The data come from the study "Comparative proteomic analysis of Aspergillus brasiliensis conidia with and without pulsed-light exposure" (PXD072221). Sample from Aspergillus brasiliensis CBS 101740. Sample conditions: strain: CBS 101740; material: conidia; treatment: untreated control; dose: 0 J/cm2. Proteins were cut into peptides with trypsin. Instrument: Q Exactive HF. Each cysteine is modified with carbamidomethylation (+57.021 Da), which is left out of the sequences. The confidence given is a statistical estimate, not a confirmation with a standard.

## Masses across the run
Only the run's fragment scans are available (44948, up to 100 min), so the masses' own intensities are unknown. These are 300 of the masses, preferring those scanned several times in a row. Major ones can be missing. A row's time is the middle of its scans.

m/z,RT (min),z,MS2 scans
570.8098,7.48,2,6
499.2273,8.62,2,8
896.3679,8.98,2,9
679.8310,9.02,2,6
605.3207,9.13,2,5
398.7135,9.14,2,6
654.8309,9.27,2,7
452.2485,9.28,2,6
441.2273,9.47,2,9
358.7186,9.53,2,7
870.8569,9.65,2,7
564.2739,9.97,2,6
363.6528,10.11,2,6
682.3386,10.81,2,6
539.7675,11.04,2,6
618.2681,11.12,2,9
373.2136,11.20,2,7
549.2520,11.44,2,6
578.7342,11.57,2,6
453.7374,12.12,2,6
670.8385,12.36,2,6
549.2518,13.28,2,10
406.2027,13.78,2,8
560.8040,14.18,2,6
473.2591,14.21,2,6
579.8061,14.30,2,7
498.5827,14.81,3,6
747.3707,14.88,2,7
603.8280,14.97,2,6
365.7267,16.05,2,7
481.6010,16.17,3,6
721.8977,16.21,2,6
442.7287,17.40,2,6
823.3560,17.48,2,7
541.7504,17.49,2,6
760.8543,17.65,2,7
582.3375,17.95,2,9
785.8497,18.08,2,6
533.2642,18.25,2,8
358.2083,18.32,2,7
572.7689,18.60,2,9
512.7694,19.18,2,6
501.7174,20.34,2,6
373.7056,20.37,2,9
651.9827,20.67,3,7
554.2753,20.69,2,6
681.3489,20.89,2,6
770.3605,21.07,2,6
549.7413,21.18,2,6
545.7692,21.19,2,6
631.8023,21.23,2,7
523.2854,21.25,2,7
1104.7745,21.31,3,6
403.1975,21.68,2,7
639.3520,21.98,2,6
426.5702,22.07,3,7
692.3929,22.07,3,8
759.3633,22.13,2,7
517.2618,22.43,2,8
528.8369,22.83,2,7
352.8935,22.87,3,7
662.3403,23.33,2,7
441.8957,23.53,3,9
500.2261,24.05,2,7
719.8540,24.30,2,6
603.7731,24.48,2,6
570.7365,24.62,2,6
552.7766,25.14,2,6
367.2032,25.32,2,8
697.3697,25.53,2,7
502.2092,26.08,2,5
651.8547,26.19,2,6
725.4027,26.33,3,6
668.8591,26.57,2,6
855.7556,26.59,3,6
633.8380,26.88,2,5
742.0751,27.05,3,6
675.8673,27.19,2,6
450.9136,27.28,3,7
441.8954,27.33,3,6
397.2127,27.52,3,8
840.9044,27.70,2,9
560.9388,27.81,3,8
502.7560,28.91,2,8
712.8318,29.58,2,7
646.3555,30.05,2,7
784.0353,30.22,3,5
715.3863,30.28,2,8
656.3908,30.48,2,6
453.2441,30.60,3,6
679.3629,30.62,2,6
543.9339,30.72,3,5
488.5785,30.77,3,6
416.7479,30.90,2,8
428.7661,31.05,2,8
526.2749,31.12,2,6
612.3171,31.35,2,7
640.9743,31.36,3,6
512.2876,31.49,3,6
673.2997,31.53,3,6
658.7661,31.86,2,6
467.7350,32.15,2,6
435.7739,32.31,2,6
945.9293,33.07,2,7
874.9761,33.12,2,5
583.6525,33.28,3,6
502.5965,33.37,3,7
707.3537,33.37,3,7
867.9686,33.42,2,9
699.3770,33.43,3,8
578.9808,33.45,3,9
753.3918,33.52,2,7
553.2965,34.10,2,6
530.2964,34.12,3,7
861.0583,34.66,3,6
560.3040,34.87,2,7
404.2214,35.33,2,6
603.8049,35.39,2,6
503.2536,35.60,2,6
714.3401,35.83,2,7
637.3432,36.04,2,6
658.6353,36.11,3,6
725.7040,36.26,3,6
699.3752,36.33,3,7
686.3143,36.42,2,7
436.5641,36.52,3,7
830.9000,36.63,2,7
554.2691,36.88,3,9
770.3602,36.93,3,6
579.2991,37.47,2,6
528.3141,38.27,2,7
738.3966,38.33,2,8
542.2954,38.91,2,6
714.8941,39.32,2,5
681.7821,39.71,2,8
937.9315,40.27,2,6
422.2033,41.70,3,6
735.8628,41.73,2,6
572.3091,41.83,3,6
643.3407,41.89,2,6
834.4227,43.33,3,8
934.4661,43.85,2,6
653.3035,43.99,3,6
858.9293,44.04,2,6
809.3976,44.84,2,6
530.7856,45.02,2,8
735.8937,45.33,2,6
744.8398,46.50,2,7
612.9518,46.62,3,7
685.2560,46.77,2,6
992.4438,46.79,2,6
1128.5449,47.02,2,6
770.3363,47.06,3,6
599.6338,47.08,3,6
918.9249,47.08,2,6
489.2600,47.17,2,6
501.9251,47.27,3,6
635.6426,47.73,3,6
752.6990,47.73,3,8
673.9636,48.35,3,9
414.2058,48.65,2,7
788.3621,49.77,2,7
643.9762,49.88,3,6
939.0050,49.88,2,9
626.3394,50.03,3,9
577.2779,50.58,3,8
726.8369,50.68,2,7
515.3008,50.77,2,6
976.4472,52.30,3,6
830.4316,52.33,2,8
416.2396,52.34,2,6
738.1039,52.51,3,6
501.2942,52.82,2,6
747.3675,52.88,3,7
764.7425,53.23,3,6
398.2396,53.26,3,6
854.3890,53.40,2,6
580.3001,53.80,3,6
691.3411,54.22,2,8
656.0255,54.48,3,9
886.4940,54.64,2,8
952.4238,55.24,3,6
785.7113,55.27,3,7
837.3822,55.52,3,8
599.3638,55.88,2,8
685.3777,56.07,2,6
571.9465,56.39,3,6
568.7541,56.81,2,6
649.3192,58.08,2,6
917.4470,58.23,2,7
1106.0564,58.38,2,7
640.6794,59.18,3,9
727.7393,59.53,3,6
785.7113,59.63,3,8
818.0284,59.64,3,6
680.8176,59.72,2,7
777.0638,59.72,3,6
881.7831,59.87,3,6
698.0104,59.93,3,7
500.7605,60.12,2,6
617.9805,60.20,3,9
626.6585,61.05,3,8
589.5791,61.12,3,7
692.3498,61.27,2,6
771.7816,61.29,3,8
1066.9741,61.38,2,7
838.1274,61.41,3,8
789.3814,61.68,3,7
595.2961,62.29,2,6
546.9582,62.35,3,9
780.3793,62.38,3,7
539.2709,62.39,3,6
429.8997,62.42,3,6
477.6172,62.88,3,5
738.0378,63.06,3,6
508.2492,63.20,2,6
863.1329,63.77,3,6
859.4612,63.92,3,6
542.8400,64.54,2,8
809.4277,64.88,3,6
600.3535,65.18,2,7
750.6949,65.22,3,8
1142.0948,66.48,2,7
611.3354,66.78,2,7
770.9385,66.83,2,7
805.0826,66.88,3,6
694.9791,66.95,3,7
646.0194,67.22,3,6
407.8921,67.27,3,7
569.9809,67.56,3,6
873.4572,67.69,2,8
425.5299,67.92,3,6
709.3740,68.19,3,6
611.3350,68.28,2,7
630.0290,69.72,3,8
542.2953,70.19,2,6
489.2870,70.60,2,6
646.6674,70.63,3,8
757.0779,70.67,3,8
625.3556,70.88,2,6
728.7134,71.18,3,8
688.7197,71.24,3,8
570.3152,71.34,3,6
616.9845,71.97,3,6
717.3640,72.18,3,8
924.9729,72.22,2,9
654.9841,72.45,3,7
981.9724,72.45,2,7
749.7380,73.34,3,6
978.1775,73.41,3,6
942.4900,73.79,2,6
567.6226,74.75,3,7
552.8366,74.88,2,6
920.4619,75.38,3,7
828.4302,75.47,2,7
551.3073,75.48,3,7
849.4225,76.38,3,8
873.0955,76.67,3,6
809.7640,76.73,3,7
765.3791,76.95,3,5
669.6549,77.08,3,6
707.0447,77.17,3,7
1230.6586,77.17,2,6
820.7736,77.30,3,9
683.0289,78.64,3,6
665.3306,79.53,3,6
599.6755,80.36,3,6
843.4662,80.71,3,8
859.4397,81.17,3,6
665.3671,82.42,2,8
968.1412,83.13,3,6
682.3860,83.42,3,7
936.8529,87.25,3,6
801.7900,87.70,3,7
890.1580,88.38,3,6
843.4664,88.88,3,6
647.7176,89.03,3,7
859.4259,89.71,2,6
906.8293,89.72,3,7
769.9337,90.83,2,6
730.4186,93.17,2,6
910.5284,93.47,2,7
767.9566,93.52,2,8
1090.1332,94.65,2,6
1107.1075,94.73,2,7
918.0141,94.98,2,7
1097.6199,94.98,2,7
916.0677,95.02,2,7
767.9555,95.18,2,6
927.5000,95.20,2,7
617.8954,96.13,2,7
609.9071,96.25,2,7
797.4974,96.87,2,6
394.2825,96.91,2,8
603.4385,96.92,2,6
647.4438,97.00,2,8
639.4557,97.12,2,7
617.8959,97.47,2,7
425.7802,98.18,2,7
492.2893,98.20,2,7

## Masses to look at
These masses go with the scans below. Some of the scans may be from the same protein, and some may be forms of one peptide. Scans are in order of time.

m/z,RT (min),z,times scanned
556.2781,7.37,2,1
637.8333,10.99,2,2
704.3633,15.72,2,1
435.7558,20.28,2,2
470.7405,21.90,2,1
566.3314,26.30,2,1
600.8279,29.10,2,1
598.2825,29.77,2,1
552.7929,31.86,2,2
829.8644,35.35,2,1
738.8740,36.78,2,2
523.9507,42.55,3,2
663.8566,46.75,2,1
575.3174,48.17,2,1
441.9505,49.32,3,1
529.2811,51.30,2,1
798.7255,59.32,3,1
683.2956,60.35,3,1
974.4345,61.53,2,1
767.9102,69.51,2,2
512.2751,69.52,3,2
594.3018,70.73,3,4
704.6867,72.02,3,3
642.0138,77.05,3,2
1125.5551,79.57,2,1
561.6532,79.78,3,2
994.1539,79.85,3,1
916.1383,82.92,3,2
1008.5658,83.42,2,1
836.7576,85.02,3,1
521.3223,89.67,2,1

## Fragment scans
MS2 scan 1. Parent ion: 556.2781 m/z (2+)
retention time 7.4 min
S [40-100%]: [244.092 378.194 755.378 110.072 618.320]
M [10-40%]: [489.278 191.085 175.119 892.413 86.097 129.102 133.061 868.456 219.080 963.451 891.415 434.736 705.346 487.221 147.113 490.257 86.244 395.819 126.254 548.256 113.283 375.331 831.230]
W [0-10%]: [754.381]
Marked peaks: 86.10 (immonium L/I), 110.07 (immonium H), 175.12 (y1+), 244.09 (b2+), 378.19 (y6++), 434.74 (y7++), 489.28 (y4+), 618.32 (y5+), 755.38 (y6+), 868.46 (y7+)
Sequence: DQIHEVNTR
Probability: 0.99

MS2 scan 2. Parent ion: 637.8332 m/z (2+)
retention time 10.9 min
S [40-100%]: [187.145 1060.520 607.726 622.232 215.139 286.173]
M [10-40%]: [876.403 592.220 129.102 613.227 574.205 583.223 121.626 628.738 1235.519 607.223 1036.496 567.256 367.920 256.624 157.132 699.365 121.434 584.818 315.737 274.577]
Marked peaks: 129.10 (y1-H2O+), 187.15 (a2+), 215.14 (b2+), 286.17 (b3+), 876.40 (y8+), 1060.52 (y10+)
Sequence: TIAISTEHSSTK
Probability: 0.90

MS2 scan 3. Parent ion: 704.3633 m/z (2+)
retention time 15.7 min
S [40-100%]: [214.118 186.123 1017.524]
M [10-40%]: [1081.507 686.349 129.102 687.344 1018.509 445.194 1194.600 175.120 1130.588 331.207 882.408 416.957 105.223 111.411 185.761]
Marked peaks: 175.12 (y1+), 186.12 (a2+), 214.12 (b2+), 331.21 (y3+), 1017.52 (y9-CH4SO+), 1081.51 (y9+), 1194.60 (y10+)
Sequence: NVISIEM(+15.99)HHGVR
Probability: 0.90

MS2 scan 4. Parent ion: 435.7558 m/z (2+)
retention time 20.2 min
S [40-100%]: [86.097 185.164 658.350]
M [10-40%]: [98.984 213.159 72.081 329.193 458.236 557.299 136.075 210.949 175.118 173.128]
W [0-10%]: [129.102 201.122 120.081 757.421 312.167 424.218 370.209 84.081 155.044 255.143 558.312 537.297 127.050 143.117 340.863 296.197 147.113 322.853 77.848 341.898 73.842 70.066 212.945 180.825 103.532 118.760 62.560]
Marked peaks: 70.07 (immonium P), 72.08 (immonium V), 86.10 (immonium L/I), 173.13 (internal-VT-CO), 175.12 (y1+), 185.16 (a2+), 201.12 (internal-VT), 213.16 (b2+), 255.14 (y2-NH3+), 296.20 (b3-H2O+), 312.17 (y3-NH3+), 329.19 (y3+), 370.21 (y7-H2O++), 458.24 (y4+), 557.30 (y5+), 658.35 (y6+), 757.42 (y7+)
Sequence: IVTVEGPR
Probability: 0.99

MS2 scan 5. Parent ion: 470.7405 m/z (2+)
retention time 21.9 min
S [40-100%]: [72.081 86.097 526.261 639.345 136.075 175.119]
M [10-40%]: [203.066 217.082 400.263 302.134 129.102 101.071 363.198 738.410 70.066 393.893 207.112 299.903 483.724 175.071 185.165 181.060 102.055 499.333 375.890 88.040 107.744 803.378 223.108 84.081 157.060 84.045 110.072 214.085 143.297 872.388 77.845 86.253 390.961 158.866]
Marked peaks: 72.08 (immonium V), 86.10 (immonium L/I), 88.04 (immonium D), 136.08 (immonium Y), 175.07 (a2+), 175.12 (y1+), 203.07 (b2+), 302.13 (b3+), 363.20 (y3+), 526.26 (y4+), 639.35 (y5+), 738.41 (y6+)
Sequence: SDVLYSTR
Probability: 0.99

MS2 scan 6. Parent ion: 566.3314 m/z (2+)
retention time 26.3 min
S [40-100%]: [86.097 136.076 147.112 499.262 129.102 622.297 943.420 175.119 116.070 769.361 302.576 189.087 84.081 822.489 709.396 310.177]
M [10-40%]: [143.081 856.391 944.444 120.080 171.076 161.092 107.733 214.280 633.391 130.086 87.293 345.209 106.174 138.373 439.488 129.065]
Marked peaks: 84.08 (immonium K-NH3), 86.10 (immonium L/I), 129.10 (y1-H2O+), 130.09 (y1-NH3+), 136.08 (immonium Y), 147.11 (y1+), 310.18 (y2+), 499.26 (b4+), 633.39 (y5+), 709.40 (b6+), 822.49 (b7+)
Sequence: RQVDPLLYK
Probability: 0.95

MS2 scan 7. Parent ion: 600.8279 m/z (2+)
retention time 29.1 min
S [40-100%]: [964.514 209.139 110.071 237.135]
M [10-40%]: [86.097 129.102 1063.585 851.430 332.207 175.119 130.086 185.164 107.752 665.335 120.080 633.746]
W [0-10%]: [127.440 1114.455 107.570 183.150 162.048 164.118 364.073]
Marked peaks: 86.10 (immonium L/I), 110.07 (immonium H), 120.08 (immonium F), 175.12 (y1+), 209.14 (a2+), 237.14 (b2+), 332.21 (b3-H2O+), 665.34 (y5+), 851.43 (y7+), 964.51 (y8+), 1063.59 (y9+)
Sequence: HVLSVNQFTR
Probability: 0.99

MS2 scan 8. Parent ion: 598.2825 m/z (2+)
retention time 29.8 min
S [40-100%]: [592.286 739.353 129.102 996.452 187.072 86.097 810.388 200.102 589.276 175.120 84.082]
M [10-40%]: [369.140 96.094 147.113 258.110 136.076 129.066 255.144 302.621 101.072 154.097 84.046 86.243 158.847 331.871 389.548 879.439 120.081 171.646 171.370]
Marked peaks: 84.05 (immonium E-H2O), 101.07 (a1+), 120.08 (immonium F), 129.07 (internal-AG), 175.12 (y1+), 187.07 (internal-GE), 200.10 (b2+), 258.11 (internal-AGE), 369.14 (b4-NH3+), 589.28 (p-H2O++), 592.29 (y6+), 739.35 (y7+), 810.39 (y8+), 996.45 (y10+)
Sequence: QAGEAFGAAMSR
Probability: 0.90

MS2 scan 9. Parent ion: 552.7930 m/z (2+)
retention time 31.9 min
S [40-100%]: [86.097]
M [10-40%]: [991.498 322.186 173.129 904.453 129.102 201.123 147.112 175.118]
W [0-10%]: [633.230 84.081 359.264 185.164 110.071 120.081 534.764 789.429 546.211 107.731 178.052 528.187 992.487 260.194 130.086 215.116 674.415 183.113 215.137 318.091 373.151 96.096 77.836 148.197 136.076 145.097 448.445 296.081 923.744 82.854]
Marked peaks: 84.08 (immonium K-NH3), 86.10 (immonium L/I), 129.10 (y1-H2O+), 130.09 (y1-NH3+), 147.11 (y1+), 173.13 (a2+), 183.11 (b2-H2O+), 201.12 (b2+), 215.14 (internal-TL), 260.19 (y2+), 789.43 (y7+), 904.45 (y8+), 991.50 (y9+)
Sequence: LSDIGEETLK
Probability: 0.99

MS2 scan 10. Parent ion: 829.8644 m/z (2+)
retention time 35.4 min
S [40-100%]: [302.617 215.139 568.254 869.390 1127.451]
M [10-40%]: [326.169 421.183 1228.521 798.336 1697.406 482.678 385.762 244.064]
Marked peaks: 215.14 (a2+), 326.17 (b3-H2O+), 421.18 (y3+), 568.25 (y4+), 798.34 (y6+), 869.39 (y7+), 1127.45 (y9+), 1228.52 (y10+)
Sequence: ELTSTEEATEFCNK
Probability: 0.90

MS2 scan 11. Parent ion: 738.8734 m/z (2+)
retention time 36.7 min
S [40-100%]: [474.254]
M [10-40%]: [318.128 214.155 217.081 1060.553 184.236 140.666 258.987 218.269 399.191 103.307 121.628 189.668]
Marked peaks: 217.08 (b2+), 318.13 (b3+), 399.19 (b4-H2O+), 474.25 (y4+), 1060.55 (y10+)
Sequence: SETVSDATVIPTEK
Probability: 0.90

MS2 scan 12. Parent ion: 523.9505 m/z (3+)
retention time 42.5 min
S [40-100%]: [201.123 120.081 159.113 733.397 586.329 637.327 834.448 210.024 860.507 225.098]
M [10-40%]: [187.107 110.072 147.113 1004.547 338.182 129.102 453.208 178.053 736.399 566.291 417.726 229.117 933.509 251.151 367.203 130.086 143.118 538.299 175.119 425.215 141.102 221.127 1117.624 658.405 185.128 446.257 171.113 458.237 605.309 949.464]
Marked peaks: 110.07 (immonium H), 120.08 (immonium F), 129.10 (y1-H2O+), 130.09 (y1-NH3+), 143.12 (internal-AV-CO), 147.11 (y1+), 171.11 (internal-AV), 185.13 (internal-IA), 187.11 (y3++), 201.12 (a2+), 225.10 (internal-SH), 229.12 (b2+), 251.15 (internal-HI), 338.18 (internal-LSH), 367.20 (y6++), 417.73 (y7++), 425.22 (a4+), 453.21 (b4+), 538.30 (a5+), 566.29 (b5+), 586.33 (y5+), 637.33 (b6+), 733.40 (y6+), 736.40 (b7+), 834.45 (y7+), 933.51 (y8+), 1004.55 (y9+), 1117.62 (y10+)
Sequence: DLSHIAVTFGRPEK
Probability: 0.99

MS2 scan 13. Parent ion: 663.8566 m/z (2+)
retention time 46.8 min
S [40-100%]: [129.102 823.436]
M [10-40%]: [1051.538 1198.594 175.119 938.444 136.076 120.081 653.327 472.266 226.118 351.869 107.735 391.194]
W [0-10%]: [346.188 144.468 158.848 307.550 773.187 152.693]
Marked peaks: 120.08 (immonium F), 136.08 (immonium Y), 175.12 (y1+), 391.19 (y3+), 653.33 (y5+), 823.44 (y7+), 938.44 (y8+), 1051.54 (y9+), 1198.59 (y10+)
Sequence: KFLDGLYVSER
Probability: 0.99

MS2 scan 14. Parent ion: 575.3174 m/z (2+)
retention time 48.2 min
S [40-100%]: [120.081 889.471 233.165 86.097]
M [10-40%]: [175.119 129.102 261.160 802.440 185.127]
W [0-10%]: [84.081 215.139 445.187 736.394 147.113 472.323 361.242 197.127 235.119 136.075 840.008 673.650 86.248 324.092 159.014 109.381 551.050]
Marked peaks: 86.10 (immonium L/I), 120.08 (immonium F), 175.12 (y1+), 185.13 (internal-LA), 233.17 (a2+), 261.16 (b2+), 472.32 (y4+), 802.44 (y7+), 889.47 (y8+)
Sequence: FLSSNELAIR
Probability: 0.90

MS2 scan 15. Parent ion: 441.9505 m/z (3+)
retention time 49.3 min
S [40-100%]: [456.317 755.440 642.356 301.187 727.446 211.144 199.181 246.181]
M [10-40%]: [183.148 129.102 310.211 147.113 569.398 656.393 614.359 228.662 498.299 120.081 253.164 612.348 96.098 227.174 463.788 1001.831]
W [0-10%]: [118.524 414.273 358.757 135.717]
Marked peaks: 129.10 (y1-H2O+), 147.11 (y1+), 183.15 (internal-IP-CO), 199.18 (internal-II-CO), 211.14 (internal-IP), 227.17 (internal-II), 228.66 (y4++), 246.18 (y2+), 253.16 (b2-NH3+), 310.21 (internal-PIV), 456.32 (y4+), 498.30 (b4+), 569.40 (y5+), 614.36 (a6+), 642.36 (b6+), 727.45 (a7+), 755.44 (b7+)
Sequence: LRVESGIIPIVK
Probability: 0.99

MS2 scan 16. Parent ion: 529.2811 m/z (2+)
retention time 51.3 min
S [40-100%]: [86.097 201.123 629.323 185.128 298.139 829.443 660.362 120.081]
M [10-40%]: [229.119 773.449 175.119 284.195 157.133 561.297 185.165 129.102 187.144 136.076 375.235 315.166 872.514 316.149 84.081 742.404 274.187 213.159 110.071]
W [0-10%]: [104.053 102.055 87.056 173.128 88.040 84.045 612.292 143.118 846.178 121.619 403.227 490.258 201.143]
Marked peaks: 84.05 (immonium E-H2O), 86.10 (immonium L/I), 88.04 (a1+), 102.06 (immonium E), 175.12 (y1+), 201.12 (a2+), 229.12 (b2+), 274.19 (y2+), 298.14 (b3-H2O+), 315.17 (y5++), 316.15 (b3+), 403.23 (y3+), 612.29 (y5-NH3+), 629.32 (y5+), 742.40 (y6+), 829.44 (y7+)
Sequence: DLSLPEEVR
Probability: 0.99
Probable second peptide in the scan: ALVIVADSIR, charge 2, m/z 528.82; its peaks: 185.13 (b2+), 284.20 (b3+), 375.24 (y3+), 490.26 (y4+), 561.30 (y5+), 660.36 (y6+), 773.45 (y7+), 872.51 (y8+)

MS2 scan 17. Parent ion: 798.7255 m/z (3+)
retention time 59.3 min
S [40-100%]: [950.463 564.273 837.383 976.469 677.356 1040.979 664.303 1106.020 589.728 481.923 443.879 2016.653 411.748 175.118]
Marked peaks: 175.12 (y1+), 564.27 (y6+), 664.30 (b13-H2O++), 677.36 (y7+), 837.38 (y8+), 950.46 (y9+), 976.47 (y19++)
Sequence: ALEESGDDRLSATVICLSTGSGR
Probability: 0.90

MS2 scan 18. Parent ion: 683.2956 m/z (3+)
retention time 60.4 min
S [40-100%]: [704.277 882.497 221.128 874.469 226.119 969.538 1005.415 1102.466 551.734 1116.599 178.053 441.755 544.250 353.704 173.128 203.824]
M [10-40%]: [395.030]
Marked peaks: no ion series assigned
Sequence: no peptide assigned

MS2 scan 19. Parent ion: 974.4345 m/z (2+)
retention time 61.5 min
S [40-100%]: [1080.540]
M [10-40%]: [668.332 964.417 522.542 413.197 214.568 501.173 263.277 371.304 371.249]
Marked peaks: 668.33 (y5+), 1080.54 (y9+)
Sequence: VTCACFEPSLDYCVVK
Probability: 0.60

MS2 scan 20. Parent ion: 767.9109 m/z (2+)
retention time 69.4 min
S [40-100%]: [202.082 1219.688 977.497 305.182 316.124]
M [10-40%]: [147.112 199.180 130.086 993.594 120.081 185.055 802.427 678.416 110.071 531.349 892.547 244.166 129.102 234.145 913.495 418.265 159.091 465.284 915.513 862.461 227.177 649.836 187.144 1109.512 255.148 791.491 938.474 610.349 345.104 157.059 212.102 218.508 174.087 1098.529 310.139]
Marked peaks: 120.08 (immonium F), 129.10 (y1-H2O+), 130.09 (y1-NH3+), 147.11 (y1+), 174.09 (a2+), 185.06 (b2-NH3+), 199.18 (internal-LI-CO), 202.08 (b2+), 212.10 (internal-NP), 227.18 (internal-LI), 234.15 (y2+), 305.18 (y3+), 316.12 (b3+), 418.27 (y4+), 531.35 (y5+), 610.35 (y11++), 678.42 (y6+), 892.55 (y8+), 993.59 (y9+), 1219.69 (y11+)
Sequence: NSNPETTLFLIASK
Probability: 0.99

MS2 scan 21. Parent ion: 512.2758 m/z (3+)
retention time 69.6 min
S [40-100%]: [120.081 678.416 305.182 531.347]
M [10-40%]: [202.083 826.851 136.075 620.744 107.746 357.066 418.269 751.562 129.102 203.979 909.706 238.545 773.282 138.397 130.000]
The same neutral mass as scan 20, at another charge and at about the same time. Shared peaks include scan 20's b2+, y3+, y4+, y5+ and y6+.
Marked peaks: 120.08 (immonium F), 129.10 (y1-H2O+), 202.08 (b2+), 305.18 (y3+), 418.27 (y4+), 531.35 (y5+), 678.42 (y6+)
Sequence: NSNPETTLFLIASK
Probability: 0.90

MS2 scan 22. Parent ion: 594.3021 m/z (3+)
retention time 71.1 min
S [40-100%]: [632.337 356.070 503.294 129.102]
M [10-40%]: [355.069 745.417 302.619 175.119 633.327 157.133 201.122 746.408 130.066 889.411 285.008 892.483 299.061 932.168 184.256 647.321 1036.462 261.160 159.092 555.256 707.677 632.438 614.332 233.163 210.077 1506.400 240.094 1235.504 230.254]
Marked peaks: 175.12 (y1+), 201.12 (b2+), 745.42 (b7+), 1036.46 (y8+)
Sequence: LSSIRTSPM(+15.99)M(+15.99)EVIER
Probability: 0.30

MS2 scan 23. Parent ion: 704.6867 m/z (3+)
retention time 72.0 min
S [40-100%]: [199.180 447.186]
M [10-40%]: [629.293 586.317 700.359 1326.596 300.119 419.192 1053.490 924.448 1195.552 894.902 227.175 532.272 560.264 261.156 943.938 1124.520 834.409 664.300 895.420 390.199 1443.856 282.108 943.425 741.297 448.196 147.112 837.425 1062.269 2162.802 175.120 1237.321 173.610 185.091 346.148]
Marked peaks: 147.11 (y1+), 185.09 (internal-PS), 199.18 (a2+), 227.18 (b2+), 261.16 (y3+), 282.11 (internal-PSD-H2O), 300.12 (internal-PSD), 390.20 (y4+), 447.19 (internal-PSDF), 560.26 (internal-PSDFI), 586.32 (y6+), 629.29 (y18+++), 700.36 (y7+), 837.43 (y8+), 894.90 (y17++), 924.45 (y9+), 943.43 (y18++), 1053.49 (y10+), 1124.52 (y11+), 1195.55 (y12+), 1326.60 (y13+)
Sequence: LIPSDFIMAAESHNPVEGGK
Probability: 0.99

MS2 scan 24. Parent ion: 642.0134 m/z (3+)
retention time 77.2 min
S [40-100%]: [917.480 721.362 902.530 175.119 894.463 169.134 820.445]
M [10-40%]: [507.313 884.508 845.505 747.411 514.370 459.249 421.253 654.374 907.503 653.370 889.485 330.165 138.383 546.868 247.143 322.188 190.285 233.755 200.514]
Marked peaks: 175.12 (y1+), 247.14 (internal-FV), 421.25 (y3+), 459.25 (y8++), 721.36 (y6+), 747.41 (b7+), 820.45 (y7+), 894.46 (b8+), 917.48 (y8+)
Sequence: GLADKVYFLPVNADFVR
Probability: 0.90
Probable second peptide in the scan: KFVFLGAGSIGTTEILLR, charge 3, m/z 641.38; its peaks: 514.37 (y4+), 845.51 (y7+), 902.53 (y8+), 907.50 (b9+)

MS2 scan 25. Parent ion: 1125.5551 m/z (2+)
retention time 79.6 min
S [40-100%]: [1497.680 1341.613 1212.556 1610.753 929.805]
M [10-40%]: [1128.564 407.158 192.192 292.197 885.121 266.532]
Marked peaks: 1212.56 (y12+), 1341.61 (y13+), 1497.68 (y15+), 1610.75 (y16+)
Sequence: LSGADPVLGVEMASTGEVASFGR
Probability: 0.60

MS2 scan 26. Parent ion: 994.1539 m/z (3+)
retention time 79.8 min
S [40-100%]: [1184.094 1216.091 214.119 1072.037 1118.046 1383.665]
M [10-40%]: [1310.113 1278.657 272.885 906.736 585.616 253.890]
Marked peaks: 214.12 (b2+), 1118.05 (y19++), 1216.09 (y21++), 1383.67 (y24++)
Sequence: NVFSTPVSEPSDLLLVESLDTM(+15.99)REER with an M+1 precursor
Probability: 0.55

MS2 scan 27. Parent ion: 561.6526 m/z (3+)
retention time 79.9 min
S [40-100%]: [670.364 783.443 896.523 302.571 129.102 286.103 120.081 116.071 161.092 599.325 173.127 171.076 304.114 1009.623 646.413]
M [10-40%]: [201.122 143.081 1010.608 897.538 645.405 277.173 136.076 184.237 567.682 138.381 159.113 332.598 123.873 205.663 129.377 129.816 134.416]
Marked peaks: 161.09 (a2+), 171.08 (b2-H2O+), 173.13 (internal-SL-CO), 201.12 (internal-SL), 286.10 (b3-H2O+), 304.11 (b3+), 599.33 (y5+), 670.36 (y6+), 783.44 (y7+), 896.52 (y8+), 1009.62 (y9+)
Sequence: STDLASVLLLASLHSR
Probability: 0.90

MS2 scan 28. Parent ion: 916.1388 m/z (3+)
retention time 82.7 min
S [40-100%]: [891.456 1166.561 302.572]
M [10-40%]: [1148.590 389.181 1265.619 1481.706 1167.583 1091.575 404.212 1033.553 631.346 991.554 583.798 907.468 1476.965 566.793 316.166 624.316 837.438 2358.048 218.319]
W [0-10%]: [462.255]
Marked peaks: 389.18 (internal-PYQ), 404.21 (y4+), 583.80 (b10++), 624.32 (b11-H2O++), 631.35 (y6+), 837.44 (b7+), 891.46 (y8+), 1033.55 (b9-H2O+), 1091.58 (y10+), 1148.59 (y11+), 1166.56 (b10+)
Sequence: ALWEHLSTIDVFSVGSIPYQVAGEK
Probability: 0.90

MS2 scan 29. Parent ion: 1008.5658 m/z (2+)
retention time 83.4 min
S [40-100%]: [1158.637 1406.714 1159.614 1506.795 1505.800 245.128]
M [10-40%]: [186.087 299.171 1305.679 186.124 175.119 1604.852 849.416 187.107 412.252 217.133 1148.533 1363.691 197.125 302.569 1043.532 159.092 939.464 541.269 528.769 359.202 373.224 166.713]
Marked peaks: 175.12 (y1+), 186.09 (b2+), 245.13 (y2-NH3+), 299.17 (b3+), 359.20 (y3+), 412.25 (b4+), 849.42 (y8+), 1158.64 (y11+), 1305.68 (y12+), 1406.71 (y13+), 1505.80 (y14+), 1506.80 (y14+ isotope), 1604.85 (y15+)
Sequence: GQILVVTFPLVGNYGVPSR
Probability: 0.99

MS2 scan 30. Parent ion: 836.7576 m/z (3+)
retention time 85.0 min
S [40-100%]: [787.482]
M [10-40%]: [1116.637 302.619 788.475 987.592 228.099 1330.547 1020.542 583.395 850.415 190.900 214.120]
Marked peaks: 228.10 (b3-H2O+), 583.40 (y5+), 787.48 (y7+), 987.59 (y9+), 1116.64 (y10+)
Sequence: SASASNLEEAM(+15.99)SVVESIGFPVIVR
Probability: 0.60

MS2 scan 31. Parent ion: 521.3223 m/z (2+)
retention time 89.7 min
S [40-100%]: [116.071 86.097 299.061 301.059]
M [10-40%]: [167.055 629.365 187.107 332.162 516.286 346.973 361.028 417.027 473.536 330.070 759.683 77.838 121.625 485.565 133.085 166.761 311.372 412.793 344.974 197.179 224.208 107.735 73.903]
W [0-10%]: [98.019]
Marked peaks: 86.10 (immonium L/I), 116.07 (y1+), 187.11 (y2+), 332.16 (b3+), 516.29 (b5+), 629.37 (b6+)
Sequence: M(+15.99)ALLALILAP
Probability: 0.99

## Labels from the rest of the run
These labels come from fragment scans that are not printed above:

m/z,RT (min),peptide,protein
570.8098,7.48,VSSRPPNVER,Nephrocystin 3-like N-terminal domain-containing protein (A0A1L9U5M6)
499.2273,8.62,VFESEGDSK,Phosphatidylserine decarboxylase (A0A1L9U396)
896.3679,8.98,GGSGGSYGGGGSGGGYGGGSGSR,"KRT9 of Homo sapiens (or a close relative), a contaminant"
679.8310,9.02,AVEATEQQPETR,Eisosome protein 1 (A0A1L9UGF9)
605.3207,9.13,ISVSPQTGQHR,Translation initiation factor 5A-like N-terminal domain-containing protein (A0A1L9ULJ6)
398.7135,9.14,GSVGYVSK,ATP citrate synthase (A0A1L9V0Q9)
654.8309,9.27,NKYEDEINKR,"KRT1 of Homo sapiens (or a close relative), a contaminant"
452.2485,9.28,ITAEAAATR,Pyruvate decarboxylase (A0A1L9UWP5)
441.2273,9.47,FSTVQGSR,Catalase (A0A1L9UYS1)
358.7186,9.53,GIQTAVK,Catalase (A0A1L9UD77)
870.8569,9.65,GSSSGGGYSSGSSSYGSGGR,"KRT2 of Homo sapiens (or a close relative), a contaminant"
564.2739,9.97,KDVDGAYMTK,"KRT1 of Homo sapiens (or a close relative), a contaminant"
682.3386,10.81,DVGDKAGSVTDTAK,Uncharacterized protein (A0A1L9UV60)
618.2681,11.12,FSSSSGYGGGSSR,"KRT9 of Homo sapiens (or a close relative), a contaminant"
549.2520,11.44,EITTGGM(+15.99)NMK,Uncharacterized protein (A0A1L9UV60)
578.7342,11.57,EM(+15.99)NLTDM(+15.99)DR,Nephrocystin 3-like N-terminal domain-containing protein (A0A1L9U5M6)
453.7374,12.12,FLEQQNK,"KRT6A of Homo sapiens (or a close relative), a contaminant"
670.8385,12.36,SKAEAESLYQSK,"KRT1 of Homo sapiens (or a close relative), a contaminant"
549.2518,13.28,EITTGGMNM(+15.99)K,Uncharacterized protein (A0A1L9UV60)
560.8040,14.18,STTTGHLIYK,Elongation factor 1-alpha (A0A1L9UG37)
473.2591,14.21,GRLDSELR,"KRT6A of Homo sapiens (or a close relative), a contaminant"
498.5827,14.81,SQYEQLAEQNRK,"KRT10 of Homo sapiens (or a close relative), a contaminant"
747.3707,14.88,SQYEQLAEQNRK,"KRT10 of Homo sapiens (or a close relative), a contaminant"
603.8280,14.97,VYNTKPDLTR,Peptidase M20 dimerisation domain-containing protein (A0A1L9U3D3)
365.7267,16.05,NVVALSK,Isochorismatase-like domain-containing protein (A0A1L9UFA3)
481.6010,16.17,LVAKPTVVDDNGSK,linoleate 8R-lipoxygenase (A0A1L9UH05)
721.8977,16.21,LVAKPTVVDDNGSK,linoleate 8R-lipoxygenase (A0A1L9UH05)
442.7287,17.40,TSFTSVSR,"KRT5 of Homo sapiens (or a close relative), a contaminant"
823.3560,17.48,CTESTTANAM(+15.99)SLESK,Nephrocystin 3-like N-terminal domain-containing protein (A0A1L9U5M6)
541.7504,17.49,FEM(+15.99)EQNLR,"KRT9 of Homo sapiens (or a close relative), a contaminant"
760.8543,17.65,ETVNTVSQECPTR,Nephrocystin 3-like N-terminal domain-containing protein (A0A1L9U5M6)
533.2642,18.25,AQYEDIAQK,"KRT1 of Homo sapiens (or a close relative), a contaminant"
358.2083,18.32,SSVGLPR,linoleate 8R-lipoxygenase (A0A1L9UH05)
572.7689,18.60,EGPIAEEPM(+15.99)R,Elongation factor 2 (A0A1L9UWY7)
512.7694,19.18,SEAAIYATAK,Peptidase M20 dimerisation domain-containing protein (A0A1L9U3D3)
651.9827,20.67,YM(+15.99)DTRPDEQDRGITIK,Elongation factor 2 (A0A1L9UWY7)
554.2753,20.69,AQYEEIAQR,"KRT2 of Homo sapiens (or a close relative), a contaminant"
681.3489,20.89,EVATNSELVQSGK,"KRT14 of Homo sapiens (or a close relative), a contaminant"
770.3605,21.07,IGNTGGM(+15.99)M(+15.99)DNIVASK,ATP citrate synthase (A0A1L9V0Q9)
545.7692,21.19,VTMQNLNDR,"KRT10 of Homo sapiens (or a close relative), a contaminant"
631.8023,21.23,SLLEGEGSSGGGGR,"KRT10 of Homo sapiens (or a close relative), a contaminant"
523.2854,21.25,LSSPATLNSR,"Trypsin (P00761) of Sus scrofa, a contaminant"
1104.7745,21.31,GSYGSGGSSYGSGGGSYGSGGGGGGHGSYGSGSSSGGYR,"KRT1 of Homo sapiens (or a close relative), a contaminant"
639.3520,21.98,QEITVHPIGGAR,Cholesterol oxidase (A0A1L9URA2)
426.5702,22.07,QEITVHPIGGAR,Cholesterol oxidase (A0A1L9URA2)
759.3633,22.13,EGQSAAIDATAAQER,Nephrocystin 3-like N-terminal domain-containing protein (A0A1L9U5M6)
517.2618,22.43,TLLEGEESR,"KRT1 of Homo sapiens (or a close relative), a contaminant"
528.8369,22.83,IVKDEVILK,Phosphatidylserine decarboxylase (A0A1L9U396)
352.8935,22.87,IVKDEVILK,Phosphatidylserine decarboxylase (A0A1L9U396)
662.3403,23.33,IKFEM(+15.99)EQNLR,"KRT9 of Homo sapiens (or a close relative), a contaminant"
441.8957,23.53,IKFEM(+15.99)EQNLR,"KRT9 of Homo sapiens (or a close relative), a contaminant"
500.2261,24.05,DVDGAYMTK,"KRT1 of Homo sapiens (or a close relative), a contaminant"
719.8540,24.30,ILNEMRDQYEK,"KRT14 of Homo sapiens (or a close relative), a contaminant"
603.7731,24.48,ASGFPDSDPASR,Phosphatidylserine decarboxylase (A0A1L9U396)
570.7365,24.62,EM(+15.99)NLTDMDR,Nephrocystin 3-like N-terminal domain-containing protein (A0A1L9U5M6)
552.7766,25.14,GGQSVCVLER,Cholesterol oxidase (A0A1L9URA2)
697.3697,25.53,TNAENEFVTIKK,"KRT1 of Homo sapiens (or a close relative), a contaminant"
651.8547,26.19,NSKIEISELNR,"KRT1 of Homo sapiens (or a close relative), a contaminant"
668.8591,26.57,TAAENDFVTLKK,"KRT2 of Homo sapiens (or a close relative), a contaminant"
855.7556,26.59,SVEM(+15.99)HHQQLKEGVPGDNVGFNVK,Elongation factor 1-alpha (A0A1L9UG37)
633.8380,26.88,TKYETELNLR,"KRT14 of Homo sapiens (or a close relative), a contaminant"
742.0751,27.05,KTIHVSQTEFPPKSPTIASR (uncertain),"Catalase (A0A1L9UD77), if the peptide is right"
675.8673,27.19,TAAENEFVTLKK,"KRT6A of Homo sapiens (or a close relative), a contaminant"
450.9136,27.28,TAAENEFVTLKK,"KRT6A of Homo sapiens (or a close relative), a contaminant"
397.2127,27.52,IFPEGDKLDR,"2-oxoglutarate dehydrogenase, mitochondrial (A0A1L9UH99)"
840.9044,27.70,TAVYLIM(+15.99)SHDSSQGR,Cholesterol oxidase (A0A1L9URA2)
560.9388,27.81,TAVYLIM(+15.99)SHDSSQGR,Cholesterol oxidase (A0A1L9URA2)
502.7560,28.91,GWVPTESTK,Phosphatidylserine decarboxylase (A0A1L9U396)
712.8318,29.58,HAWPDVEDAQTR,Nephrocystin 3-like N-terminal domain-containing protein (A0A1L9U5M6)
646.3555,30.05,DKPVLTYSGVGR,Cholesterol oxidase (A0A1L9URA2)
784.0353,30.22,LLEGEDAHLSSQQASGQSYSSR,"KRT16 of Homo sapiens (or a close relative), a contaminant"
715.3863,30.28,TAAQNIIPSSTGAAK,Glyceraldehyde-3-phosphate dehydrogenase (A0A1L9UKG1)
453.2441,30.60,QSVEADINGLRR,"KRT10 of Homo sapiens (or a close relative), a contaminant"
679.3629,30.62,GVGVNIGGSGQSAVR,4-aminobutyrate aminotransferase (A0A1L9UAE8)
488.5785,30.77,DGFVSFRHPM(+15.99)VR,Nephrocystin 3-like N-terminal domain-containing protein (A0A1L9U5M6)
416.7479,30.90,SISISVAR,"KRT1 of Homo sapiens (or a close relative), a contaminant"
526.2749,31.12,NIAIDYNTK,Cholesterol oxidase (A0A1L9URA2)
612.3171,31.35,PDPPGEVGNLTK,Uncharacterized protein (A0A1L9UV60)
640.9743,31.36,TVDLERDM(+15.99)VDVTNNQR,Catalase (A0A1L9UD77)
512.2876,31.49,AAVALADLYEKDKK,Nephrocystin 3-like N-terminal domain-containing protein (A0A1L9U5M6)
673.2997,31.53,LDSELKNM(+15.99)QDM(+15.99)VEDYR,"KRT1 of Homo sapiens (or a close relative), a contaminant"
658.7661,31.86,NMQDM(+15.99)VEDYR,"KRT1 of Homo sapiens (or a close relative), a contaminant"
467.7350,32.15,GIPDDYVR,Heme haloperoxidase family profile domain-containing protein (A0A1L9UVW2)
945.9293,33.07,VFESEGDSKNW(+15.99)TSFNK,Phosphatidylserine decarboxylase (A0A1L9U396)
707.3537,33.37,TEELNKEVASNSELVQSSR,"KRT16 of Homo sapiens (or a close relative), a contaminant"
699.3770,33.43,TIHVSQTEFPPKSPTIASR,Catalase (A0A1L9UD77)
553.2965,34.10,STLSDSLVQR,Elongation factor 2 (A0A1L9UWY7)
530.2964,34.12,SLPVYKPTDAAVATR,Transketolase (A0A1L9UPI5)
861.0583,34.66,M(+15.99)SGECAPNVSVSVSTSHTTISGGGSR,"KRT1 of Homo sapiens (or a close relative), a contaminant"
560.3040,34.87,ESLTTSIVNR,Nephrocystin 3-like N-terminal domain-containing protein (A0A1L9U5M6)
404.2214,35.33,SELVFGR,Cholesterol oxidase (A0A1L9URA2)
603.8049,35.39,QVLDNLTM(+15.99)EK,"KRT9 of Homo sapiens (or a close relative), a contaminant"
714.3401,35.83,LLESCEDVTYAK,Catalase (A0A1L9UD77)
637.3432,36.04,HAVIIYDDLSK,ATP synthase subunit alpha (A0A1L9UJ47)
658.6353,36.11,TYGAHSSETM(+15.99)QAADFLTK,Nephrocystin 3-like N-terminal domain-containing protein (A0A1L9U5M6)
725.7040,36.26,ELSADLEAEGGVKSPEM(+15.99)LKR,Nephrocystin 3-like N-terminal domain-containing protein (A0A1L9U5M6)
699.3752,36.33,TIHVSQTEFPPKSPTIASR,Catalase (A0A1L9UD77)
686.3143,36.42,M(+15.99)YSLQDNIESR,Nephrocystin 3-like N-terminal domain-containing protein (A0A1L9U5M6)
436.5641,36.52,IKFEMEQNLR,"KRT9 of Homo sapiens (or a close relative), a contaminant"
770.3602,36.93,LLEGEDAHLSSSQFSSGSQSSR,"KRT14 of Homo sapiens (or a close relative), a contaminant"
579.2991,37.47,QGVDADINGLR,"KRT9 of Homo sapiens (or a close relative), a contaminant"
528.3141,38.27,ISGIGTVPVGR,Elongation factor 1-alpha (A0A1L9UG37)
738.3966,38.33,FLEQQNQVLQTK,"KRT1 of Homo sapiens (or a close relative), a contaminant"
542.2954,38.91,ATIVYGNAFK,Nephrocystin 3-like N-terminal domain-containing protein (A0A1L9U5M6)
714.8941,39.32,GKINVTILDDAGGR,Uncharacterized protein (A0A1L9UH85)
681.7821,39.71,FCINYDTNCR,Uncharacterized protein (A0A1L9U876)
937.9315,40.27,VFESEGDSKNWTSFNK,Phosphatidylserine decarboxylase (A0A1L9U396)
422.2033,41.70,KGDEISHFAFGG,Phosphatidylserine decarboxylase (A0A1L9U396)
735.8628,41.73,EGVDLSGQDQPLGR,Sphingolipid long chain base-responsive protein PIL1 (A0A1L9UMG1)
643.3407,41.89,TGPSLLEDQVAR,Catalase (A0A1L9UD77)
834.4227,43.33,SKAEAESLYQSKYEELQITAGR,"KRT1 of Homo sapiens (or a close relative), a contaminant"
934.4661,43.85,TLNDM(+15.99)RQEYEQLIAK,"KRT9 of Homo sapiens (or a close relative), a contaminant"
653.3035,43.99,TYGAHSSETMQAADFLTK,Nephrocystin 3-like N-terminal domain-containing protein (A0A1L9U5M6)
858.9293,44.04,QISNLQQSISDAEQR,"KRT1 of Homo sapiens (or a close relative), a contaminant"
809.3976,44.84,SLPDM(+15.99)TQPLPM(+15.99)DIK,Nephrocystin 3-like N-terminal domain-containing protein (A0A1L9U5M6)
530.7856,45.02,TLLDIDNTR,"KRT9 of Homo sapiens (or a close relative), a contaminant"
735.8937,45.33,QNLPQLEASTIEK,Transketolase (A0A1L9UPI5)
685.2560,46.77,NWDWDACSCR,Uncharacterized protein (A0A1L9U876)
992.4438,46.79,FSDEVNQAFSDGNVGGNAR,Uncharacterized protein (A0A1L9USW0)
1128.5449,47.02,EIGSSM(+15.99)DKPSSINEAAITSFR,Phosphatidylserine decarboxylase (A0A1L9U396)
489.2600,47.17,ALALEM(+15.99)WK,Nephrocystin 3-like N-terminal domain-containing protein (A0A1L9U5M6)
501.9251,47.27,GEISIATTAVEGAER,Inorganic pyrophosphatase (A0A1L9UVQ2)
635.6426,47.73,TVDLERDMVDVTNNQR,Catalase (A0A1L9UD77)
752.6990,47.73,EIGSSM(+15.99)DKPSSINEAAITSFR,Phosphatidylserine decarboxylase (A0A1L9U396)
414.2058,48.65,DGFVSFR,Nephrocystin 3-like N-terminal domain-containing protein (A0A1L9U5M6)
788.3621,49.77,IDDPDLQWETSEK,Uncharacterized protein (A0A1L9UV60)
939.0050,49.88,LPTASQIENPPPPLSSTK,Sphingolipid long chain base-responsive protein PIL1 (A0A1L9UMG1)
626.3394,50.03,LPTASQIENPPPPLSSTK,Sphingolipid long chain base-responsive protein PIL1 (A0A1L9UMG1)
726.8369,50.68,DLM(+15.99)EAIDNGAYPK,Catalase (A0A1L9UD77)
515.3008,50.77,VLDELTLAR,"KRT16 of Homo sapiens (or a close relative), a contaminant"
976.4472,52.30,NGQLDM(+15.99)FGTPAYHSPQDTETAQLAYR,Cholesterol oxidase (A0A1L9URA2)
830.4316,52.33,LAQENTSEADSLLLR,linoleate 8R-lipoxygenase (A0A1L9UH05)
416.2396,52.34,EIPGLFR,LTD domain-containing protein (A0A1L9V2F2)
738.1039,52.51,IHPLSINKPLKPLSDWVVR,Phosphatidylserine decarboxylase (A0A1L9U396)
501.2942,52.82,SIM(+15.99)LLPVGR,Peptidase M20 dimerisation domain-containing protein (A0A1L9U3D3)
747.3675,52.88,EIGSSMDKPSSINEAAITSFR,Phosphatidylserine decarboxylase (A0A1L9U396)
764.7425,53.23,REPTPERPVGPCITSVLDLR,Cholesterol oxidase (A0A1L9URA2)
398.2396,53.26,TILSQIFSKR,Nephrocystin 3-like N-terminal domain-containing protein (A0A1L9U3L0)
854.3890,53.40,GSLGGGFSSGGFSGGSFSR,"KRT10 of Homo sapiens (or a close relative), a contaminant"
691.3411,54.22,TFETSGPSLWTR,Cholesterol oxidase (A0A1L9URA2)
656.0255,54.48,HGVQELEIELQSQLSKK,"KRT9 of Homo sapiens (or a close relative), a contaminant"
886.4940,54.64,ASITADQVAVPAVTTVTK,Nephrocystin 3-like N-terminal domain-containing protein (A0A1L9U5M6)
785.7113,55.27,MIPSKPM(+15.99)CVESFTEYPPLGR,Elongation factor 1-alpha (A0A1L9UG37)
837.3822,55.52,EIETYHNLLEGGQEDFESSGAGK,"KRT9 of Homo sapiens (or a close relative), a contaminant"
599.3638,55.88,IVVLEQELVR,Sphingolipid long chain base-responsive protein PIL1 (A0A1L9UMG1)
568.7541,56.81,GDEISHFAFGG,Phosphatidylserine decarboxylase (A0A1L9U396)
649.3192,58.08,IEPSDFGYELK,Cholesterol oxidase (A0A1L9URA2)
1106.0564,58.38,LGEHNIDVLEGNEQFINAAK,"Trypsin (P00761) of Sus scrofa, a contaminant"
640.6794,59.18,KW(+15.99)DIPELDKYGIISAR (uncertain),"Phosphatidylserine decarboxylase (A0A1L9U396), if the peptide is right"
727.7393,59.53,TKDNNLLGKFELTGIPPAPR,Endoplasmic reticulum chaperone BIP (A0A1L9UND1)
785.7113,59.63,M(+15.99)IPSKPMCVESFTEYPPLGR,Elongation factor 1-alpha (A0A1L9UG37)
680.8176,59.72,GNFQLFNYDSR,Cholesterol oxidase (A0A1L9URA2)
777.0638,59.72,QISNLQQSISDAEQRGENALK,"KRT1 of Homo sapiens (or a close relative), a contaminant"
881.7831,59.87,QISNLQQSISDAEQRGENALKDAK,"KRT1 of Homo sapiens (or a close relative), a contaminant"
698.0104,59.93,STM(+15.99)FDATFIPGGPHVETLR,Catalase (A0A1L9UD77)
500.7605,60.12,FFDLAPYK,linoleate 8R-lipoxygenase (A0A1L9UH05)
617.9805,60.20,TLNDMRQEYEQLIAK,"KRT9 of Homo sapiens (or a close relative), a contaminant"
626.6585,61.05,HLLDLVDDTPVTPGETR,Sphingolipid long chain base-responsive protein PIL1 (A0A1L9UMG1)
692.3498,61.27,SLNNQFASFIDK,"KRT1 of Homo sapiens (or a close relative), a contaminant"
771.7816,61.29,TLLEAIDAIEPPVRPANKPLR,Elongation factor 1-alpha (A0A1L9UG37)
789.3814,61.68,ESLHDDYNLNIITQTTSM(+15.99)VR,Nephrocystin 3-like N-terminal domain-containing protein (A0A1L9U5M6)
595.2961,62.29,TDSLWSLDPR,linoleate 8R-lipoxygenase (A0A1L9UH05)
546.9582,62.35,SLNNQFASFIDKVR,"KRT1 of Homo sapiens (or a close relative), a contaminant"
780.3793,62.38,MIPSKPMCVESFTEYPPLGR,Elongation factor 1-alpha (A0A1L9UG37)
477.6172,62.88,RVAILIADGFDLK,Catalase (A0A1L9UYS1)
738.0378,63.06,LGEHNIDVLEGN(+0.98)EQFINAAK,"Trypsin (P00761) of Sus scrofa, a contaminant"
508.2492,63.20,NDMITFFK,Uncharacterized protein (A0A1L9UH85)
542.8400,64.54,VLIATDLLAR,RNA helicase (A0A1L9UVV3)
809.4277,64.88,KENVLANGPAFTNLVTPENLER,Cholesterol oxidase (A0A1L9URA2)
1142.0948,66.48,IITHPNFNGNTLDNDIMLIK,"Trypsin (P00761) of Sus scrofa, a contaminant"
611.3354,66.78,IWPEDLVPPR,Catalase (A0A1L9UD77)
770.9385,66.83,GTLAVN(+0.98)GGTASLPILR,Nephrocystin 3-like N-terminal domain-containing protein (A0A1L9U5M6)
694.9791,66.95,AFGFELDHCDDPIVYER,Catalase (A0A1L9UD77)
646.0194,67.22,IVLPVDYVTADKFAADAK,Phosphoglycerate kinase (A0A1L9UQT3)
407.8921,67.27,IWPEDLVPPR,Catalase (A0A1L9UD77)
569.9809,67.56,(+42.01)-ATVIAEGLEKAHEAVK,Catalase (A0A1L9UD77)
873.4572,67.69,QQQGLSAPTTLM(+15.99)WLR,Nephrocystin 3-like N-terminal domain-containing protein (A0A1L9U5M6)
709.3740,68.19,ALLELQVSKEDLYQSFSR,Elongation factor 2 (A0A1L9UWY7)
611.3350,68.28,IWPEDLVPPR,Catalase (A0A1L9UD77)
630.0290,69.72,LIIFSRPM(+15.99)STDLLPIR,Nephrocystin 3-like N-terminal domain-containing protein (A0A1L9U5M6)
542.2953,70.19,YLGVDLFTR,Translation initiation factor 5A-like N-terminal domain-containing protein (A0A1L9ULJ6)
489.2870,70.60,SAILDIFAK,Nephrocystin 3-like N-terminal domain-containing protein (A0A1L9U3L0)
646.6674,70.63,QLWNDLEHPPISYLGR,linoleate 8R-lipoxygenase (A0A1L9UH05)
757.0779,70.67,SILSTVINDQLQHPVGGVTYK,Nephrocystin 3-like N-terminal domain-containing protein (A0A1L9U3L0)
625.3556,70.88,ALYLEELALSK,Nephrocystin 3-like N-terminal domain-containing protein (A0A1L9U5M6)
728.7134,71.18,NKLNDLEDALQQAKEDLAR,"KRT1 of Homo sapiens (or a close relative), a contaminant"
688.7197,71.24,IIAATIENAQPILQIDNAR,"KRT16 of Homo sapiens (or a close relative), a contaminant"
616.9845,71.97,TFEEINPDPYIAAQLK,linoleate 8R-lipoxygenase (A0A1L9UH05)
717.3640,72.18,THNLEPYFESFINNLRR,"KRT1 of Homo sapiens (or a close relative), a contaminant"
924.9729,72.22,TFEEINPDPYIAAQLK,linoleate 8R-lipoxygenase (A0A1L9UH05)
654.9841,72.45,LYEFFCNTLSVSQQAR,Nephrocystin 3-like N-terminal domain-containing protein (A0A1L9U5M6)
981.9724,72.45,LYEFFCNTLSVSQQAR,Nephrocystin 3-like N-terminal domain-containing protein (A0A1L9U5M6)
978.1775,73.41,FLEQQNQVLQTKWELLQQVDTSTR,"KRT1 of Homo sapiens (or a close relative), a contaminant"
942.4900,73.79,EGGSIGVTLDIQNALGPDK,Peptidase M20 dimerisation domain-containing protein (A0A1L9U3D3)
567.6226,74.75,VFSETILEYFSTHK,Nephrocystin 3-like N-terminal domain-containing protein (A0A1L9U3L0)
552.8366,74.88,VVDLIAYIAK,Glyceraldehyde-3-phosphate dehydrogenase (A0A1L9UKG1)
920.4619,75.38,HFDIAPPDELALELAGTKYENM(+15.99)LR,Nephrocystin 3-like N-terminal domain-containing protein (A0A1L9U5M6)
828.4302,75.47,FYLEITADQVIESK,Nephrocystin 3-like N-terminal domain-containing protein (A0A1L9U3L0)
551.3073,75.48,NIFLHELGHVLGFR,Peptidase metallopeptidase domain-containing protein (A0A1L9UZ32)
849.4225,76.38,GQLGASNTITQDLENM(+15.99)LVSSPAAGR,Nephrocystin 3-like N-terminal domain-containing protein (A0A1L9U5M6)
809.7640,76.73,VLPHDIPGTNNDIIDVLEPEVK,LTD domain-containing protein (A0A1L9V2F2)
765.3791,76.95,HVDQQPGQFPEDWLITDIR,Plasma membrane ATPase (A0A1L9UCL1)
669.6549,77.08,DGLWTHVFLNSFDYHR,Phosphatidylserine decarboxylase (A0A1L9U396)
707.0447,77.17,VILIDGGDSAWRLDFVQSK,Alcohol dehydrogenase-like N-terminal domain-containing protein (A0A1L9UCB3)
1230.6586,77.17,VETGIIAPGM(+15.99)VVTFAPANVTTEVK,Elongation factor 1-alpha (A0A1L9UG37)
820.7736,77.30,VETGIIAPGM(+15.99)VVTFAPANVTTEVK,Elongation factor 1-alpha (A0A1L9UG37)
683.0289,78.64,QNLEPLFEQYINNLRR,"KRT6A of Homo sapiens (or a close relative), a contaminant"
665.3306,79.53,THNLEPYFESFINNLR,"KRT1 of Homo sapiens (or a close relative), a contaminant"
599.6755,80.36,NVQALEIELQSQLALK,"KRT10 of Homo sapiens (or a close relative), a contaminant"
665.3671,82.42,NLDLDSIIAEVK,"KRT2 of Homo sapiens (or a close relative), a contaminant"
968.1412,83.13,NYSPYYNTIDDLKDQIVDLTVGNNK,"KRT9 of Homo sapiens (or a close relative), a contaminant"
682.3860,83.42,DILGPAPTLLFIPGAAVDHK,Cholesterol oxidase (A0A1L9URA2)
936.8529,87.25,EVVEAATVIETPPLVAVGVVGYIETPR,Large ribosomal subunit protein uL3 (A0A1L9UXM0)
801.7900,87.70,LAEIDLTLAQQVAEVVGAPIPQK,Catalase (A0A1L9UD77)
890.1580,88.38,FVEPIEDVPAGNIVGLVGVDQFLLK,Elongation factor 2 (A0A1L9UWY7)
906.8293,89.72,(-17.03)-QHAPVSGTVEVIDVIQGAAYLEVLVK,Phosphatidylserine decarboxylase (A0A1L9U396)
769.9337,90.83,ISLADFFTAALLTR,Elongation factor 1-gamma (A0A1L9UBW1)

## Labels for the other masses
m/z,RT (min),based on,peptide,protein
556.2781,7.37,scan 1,DQIHEVNTR,V-type proton ATPase subunit a (A0A1L9UH64)
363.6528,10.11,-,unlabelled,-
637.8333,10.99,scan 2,TIAISTEHSSTK,Pyrimidine-specific carbamoyl phosphate synthase-aspartate carbamoyl transferase (A0A1L9UPP6)
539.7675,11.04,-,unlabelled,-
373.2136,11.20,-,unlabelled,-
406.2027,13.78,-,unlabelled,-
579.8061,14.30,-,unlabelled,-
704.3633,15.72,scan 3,NVISIEM(+15.99)HHGVR,Large ribosomal subunit protein uL6 alpha-beta domain-containing protein (A0A1L9UQW2)
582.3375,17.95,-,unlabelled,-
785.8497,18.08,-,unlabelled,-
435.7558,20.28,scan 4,IVTVEGPR,Large ribosomal subunit protein uL6 alpha-beta domain-containing protein (A0A1L9UQW2)
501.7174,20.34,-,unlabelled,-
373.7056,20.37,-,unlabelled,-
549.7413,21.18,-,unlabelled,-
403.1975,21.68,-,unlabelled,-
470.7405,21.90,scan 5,SDVLYSTR,Pyrimidine-specific carbamoyl phosphate synthase-aspartate carbamoyl transferase (A0A1L9UPP6)
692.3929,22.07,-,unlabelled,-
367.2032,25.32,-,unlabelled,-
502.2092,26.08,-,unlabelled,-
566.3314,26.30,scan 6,RQVDPLLYK,Mitochondrial thiamine pyrophosphate carrier 1 (A0A1L9UVA5)
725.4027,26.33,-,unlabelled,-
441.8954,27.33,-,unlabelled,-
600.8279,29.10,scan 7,HVLSVNQFTR,Pyrimidine-specific carbamoyl phosphate synthase-aspartate carbamoyl transferase (A0A1L9UPP6)
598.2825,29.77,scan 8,QAGEAFGAAMSR,Mitochondrial thiamine pyrophosphate carrier 1 (A0A1L9UVA5)
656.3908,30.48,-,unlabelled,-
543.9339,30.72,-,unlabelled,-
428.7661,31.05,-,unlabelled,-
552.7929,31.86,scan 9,LSDIGEETLK,Uncharacterized protein (A0A1L9UGG7)
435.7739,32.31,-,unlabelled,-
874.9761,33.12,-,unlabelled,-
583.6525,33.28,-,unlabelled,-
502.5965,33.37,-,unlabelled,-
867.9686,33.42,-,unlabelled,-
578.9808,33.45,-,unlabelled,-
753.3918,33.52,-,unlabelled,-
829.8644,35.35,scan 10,ELTSTEEATEFCNK,Pyrimidine-specific carbamoyl phosphate synthase-aspartate carbamoyl transferase (A0A1L9UPP6)
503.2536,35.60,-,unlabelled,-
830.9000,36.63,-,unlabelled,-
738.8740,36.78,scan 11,SETVSDATVIPTEK,Pyrimidine-specific carbamoyl phosphate synthase-aspartate carbamoyl transferase (A0A1L9UPP6)
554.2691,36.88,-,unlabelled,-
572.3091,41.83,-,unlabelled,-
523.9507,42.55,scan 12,DLSHIAVTFGRPEK,Large ribosomal subunit protein uL6 alpha-beta domain-containing protein (A0A1L9UQW2)
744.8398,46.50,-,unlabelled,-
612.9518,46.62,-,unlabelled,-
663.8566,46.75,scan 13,KFLDGLYVSER,Large ribosomal subunit protein uL6 alpha-beta domain-containing protein (A0A1L9UQW2)
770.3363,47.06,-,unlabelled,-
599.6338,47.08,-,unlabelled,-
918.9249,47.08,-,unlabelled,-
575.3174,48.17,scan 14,FLSSNELAIR,Pyrimidine-specific carbamoyl phosphate synthase-aspartate carbamoyl transferase (A0A1L9UPP6)
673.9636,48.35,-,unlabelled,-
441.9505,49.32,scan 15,LRVESGIIPIVK,Pyrimidine-specific carbamoyl phosphate synthase-aspartate carbamoyl transferase (A0A1L9UPP6)
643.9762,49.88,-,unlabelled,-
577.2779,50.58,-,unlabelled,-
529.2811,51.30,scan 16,DLSLPEEVR,Pyrimidine-specific carbamoyl phosphate synthase-aspartate carbamoyl transferase (A0A1L9UPP6)
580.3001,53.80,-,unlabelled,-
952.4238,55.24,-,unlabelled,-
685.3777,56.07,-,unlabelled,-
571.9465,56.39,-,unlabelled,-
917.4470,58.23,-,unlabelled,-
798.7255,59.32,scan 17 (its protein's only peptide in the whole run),ALEESGDDRLSATVICLSTGSGR,Nuclear pore complex protein An-Nup82 (A0A1L9U768) (rests on one peptide)
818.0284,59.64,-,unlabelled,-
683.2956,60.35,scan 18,unlabelled,-
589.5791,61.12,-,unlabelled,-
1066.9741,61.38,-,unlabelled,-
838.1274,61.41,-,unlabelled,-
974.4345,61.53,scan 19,VTCACFEPSLDYCVVK (uncertain),"Pyrimidine-specific carbamoyl phosphate synthase-aspartate carbamoyl transferase (A0A1L9UPP6), if the peptide is right"
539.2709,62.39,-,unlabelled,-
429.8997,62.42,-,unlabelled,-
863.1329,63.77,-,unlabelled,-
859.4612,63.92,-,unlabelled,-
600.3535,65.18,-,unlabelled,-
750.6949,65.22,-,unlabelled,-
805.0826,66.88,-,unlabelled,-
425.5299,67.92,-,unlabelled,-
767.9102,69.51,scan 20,NSNPETTLFLIASK,Glucose-6-phosphate isomerase (A0A1L9UJF7)
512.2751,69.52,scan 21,NSNPETTLFLIASK,Glucose-6-phosphate isomerase (A0A1L9UJF7)
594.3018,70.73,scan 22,LSSIRTSPM(+15.99)M(+15.99)EVIER (only a guess),"Uncharacterized protein (A0A1L9UGG7), if the peptide is right"
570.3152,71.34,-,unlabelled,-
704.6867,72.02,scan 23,LIPSDFIMAAESHNPVEGGK,Glucose-6-phosphate isomerase (A0A1L9UJF7)
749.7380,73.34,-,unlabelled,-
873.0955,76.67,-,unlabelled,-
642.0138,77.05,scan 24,GLADKVYFLPVNADFVR,Pyrimidine-specific carbamoyl phosphate synthase-aspartate carbamoyl transferase (A0A1L9UPP6)
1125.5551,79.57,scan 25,LSGADPVLGVEMASTGEVASFGR (uncertain),"Pyrimidine-specific carbamoyl phosphate synthase-aspartate carbamoyl transferase (A0A1L9UPP6), if the peptide is right"
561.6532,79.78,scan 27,STDLASVLLLASLHSR,Pyrimidine-specific carbamoyl phosphate synthase-aspartate carbamoyl transferase (A0A1L9UPP6)
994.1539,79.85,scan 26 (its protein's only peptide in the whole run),NVFSTPVSEPSDLLLVESLDTM(+15.99)REER with an M+1 precursor (uncertain),"Nuclear pore complex protein An-Nup82 (A0A1L9U768), if the peptide is right (rests on one peptide)"
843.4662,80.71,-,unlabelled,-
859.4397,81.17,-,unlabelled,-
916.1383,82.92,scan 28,ALWEHLSTIDVFSVGSIPYQVAGEK,Pyrimidine-specific carbamoyl phosphate synthase-aspartate carbamoyl transferase (A0A1L9UPP6)
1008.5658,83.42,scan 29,GQILVVTFPLVGNYGVPSR,Pyrimidine-specific carbamoyl phosphate synthase-aspartate carbamoyl transferase (A0A1L9UPP6)
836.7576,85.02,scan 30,SASASNLEEAM(+15.99)SVVESIGFPVIVR (uncertain),"Pyrimidine-specific carbamoyl phosphate synthase-aspartate carbamoyl transferase (A0A1L9UPP6), if the peptide is right"
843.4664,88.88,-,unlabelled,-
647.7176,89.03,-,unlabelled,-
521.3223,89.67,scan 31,M(+15.99)ALLALILAP,Pyrimidine-specific carbamoyl phosphate synthase-aspartate carbamoyl transferase (A0A1L9UPP6)
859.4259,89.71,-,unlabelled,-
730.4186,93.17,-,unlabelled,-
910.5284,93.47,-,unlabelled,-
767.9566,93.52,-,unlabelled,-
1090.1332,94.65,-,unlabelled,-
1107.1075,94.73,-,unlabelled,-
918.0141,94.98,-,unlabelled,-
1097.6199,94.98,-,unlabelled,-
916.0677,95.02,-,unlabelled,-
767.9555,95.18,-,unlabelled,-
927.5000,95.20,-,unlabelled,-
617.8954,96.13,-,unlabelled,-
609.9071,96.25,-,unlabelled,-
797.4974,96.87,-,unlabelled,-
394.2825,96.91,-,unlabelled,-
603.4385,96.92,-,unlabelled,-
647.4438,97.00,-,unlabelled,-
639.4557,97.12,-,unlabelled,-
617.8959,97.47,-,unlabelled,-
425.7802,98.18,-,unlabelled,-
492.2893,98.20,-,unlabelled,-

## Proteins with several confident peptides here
- Scans 2, 5, 7, 10, 11, 14, 15, 16, 24, 27, 28, 29 and 31: 13 peptides of Pyrimidine-specific carbamoyl phosphate synthase-aspartate carbamoyl transferase (ASPBRDRAFT_28713, A0A1L9UPP6). These scans cover residues 105-123, 205-218, 534-550, 968-977, 979-990, 1156-1169, 1677-1692, 1748-1772, 1959-1968, 2025-2036, 2142-2150, 2174-2181 and 2250-2259 of its 2259 residues. Scans 19, 25 and 30 may belong here too.
- Scans 3, 4, 12 and 13: 4 peptides of Large ribosomal subunit protein uL6 alpha-beta domain-containing protein (ASPBRDRAFT_41871, A0A1L9UQW2). These scans cover residues 24-31, 37-62 and 176-186 of its 192 residues.
- Scans 6 and 8: 2 peptides of Mitochondrial thiamine pyrophosphate carrier 1 (ASPBRDRAFT_143710, A0A1L9UVA5). These scans cover residues 112-120 and 315-326 of its 378 residues.
- Scans 20, 21 and 23: 2 peptides of Glucose-6-phosphate isomerase (ASPBRDRAFT_43188, A0A1L9UJF7). These scans cover residues 203-216 and 406-425 of its 553 residues.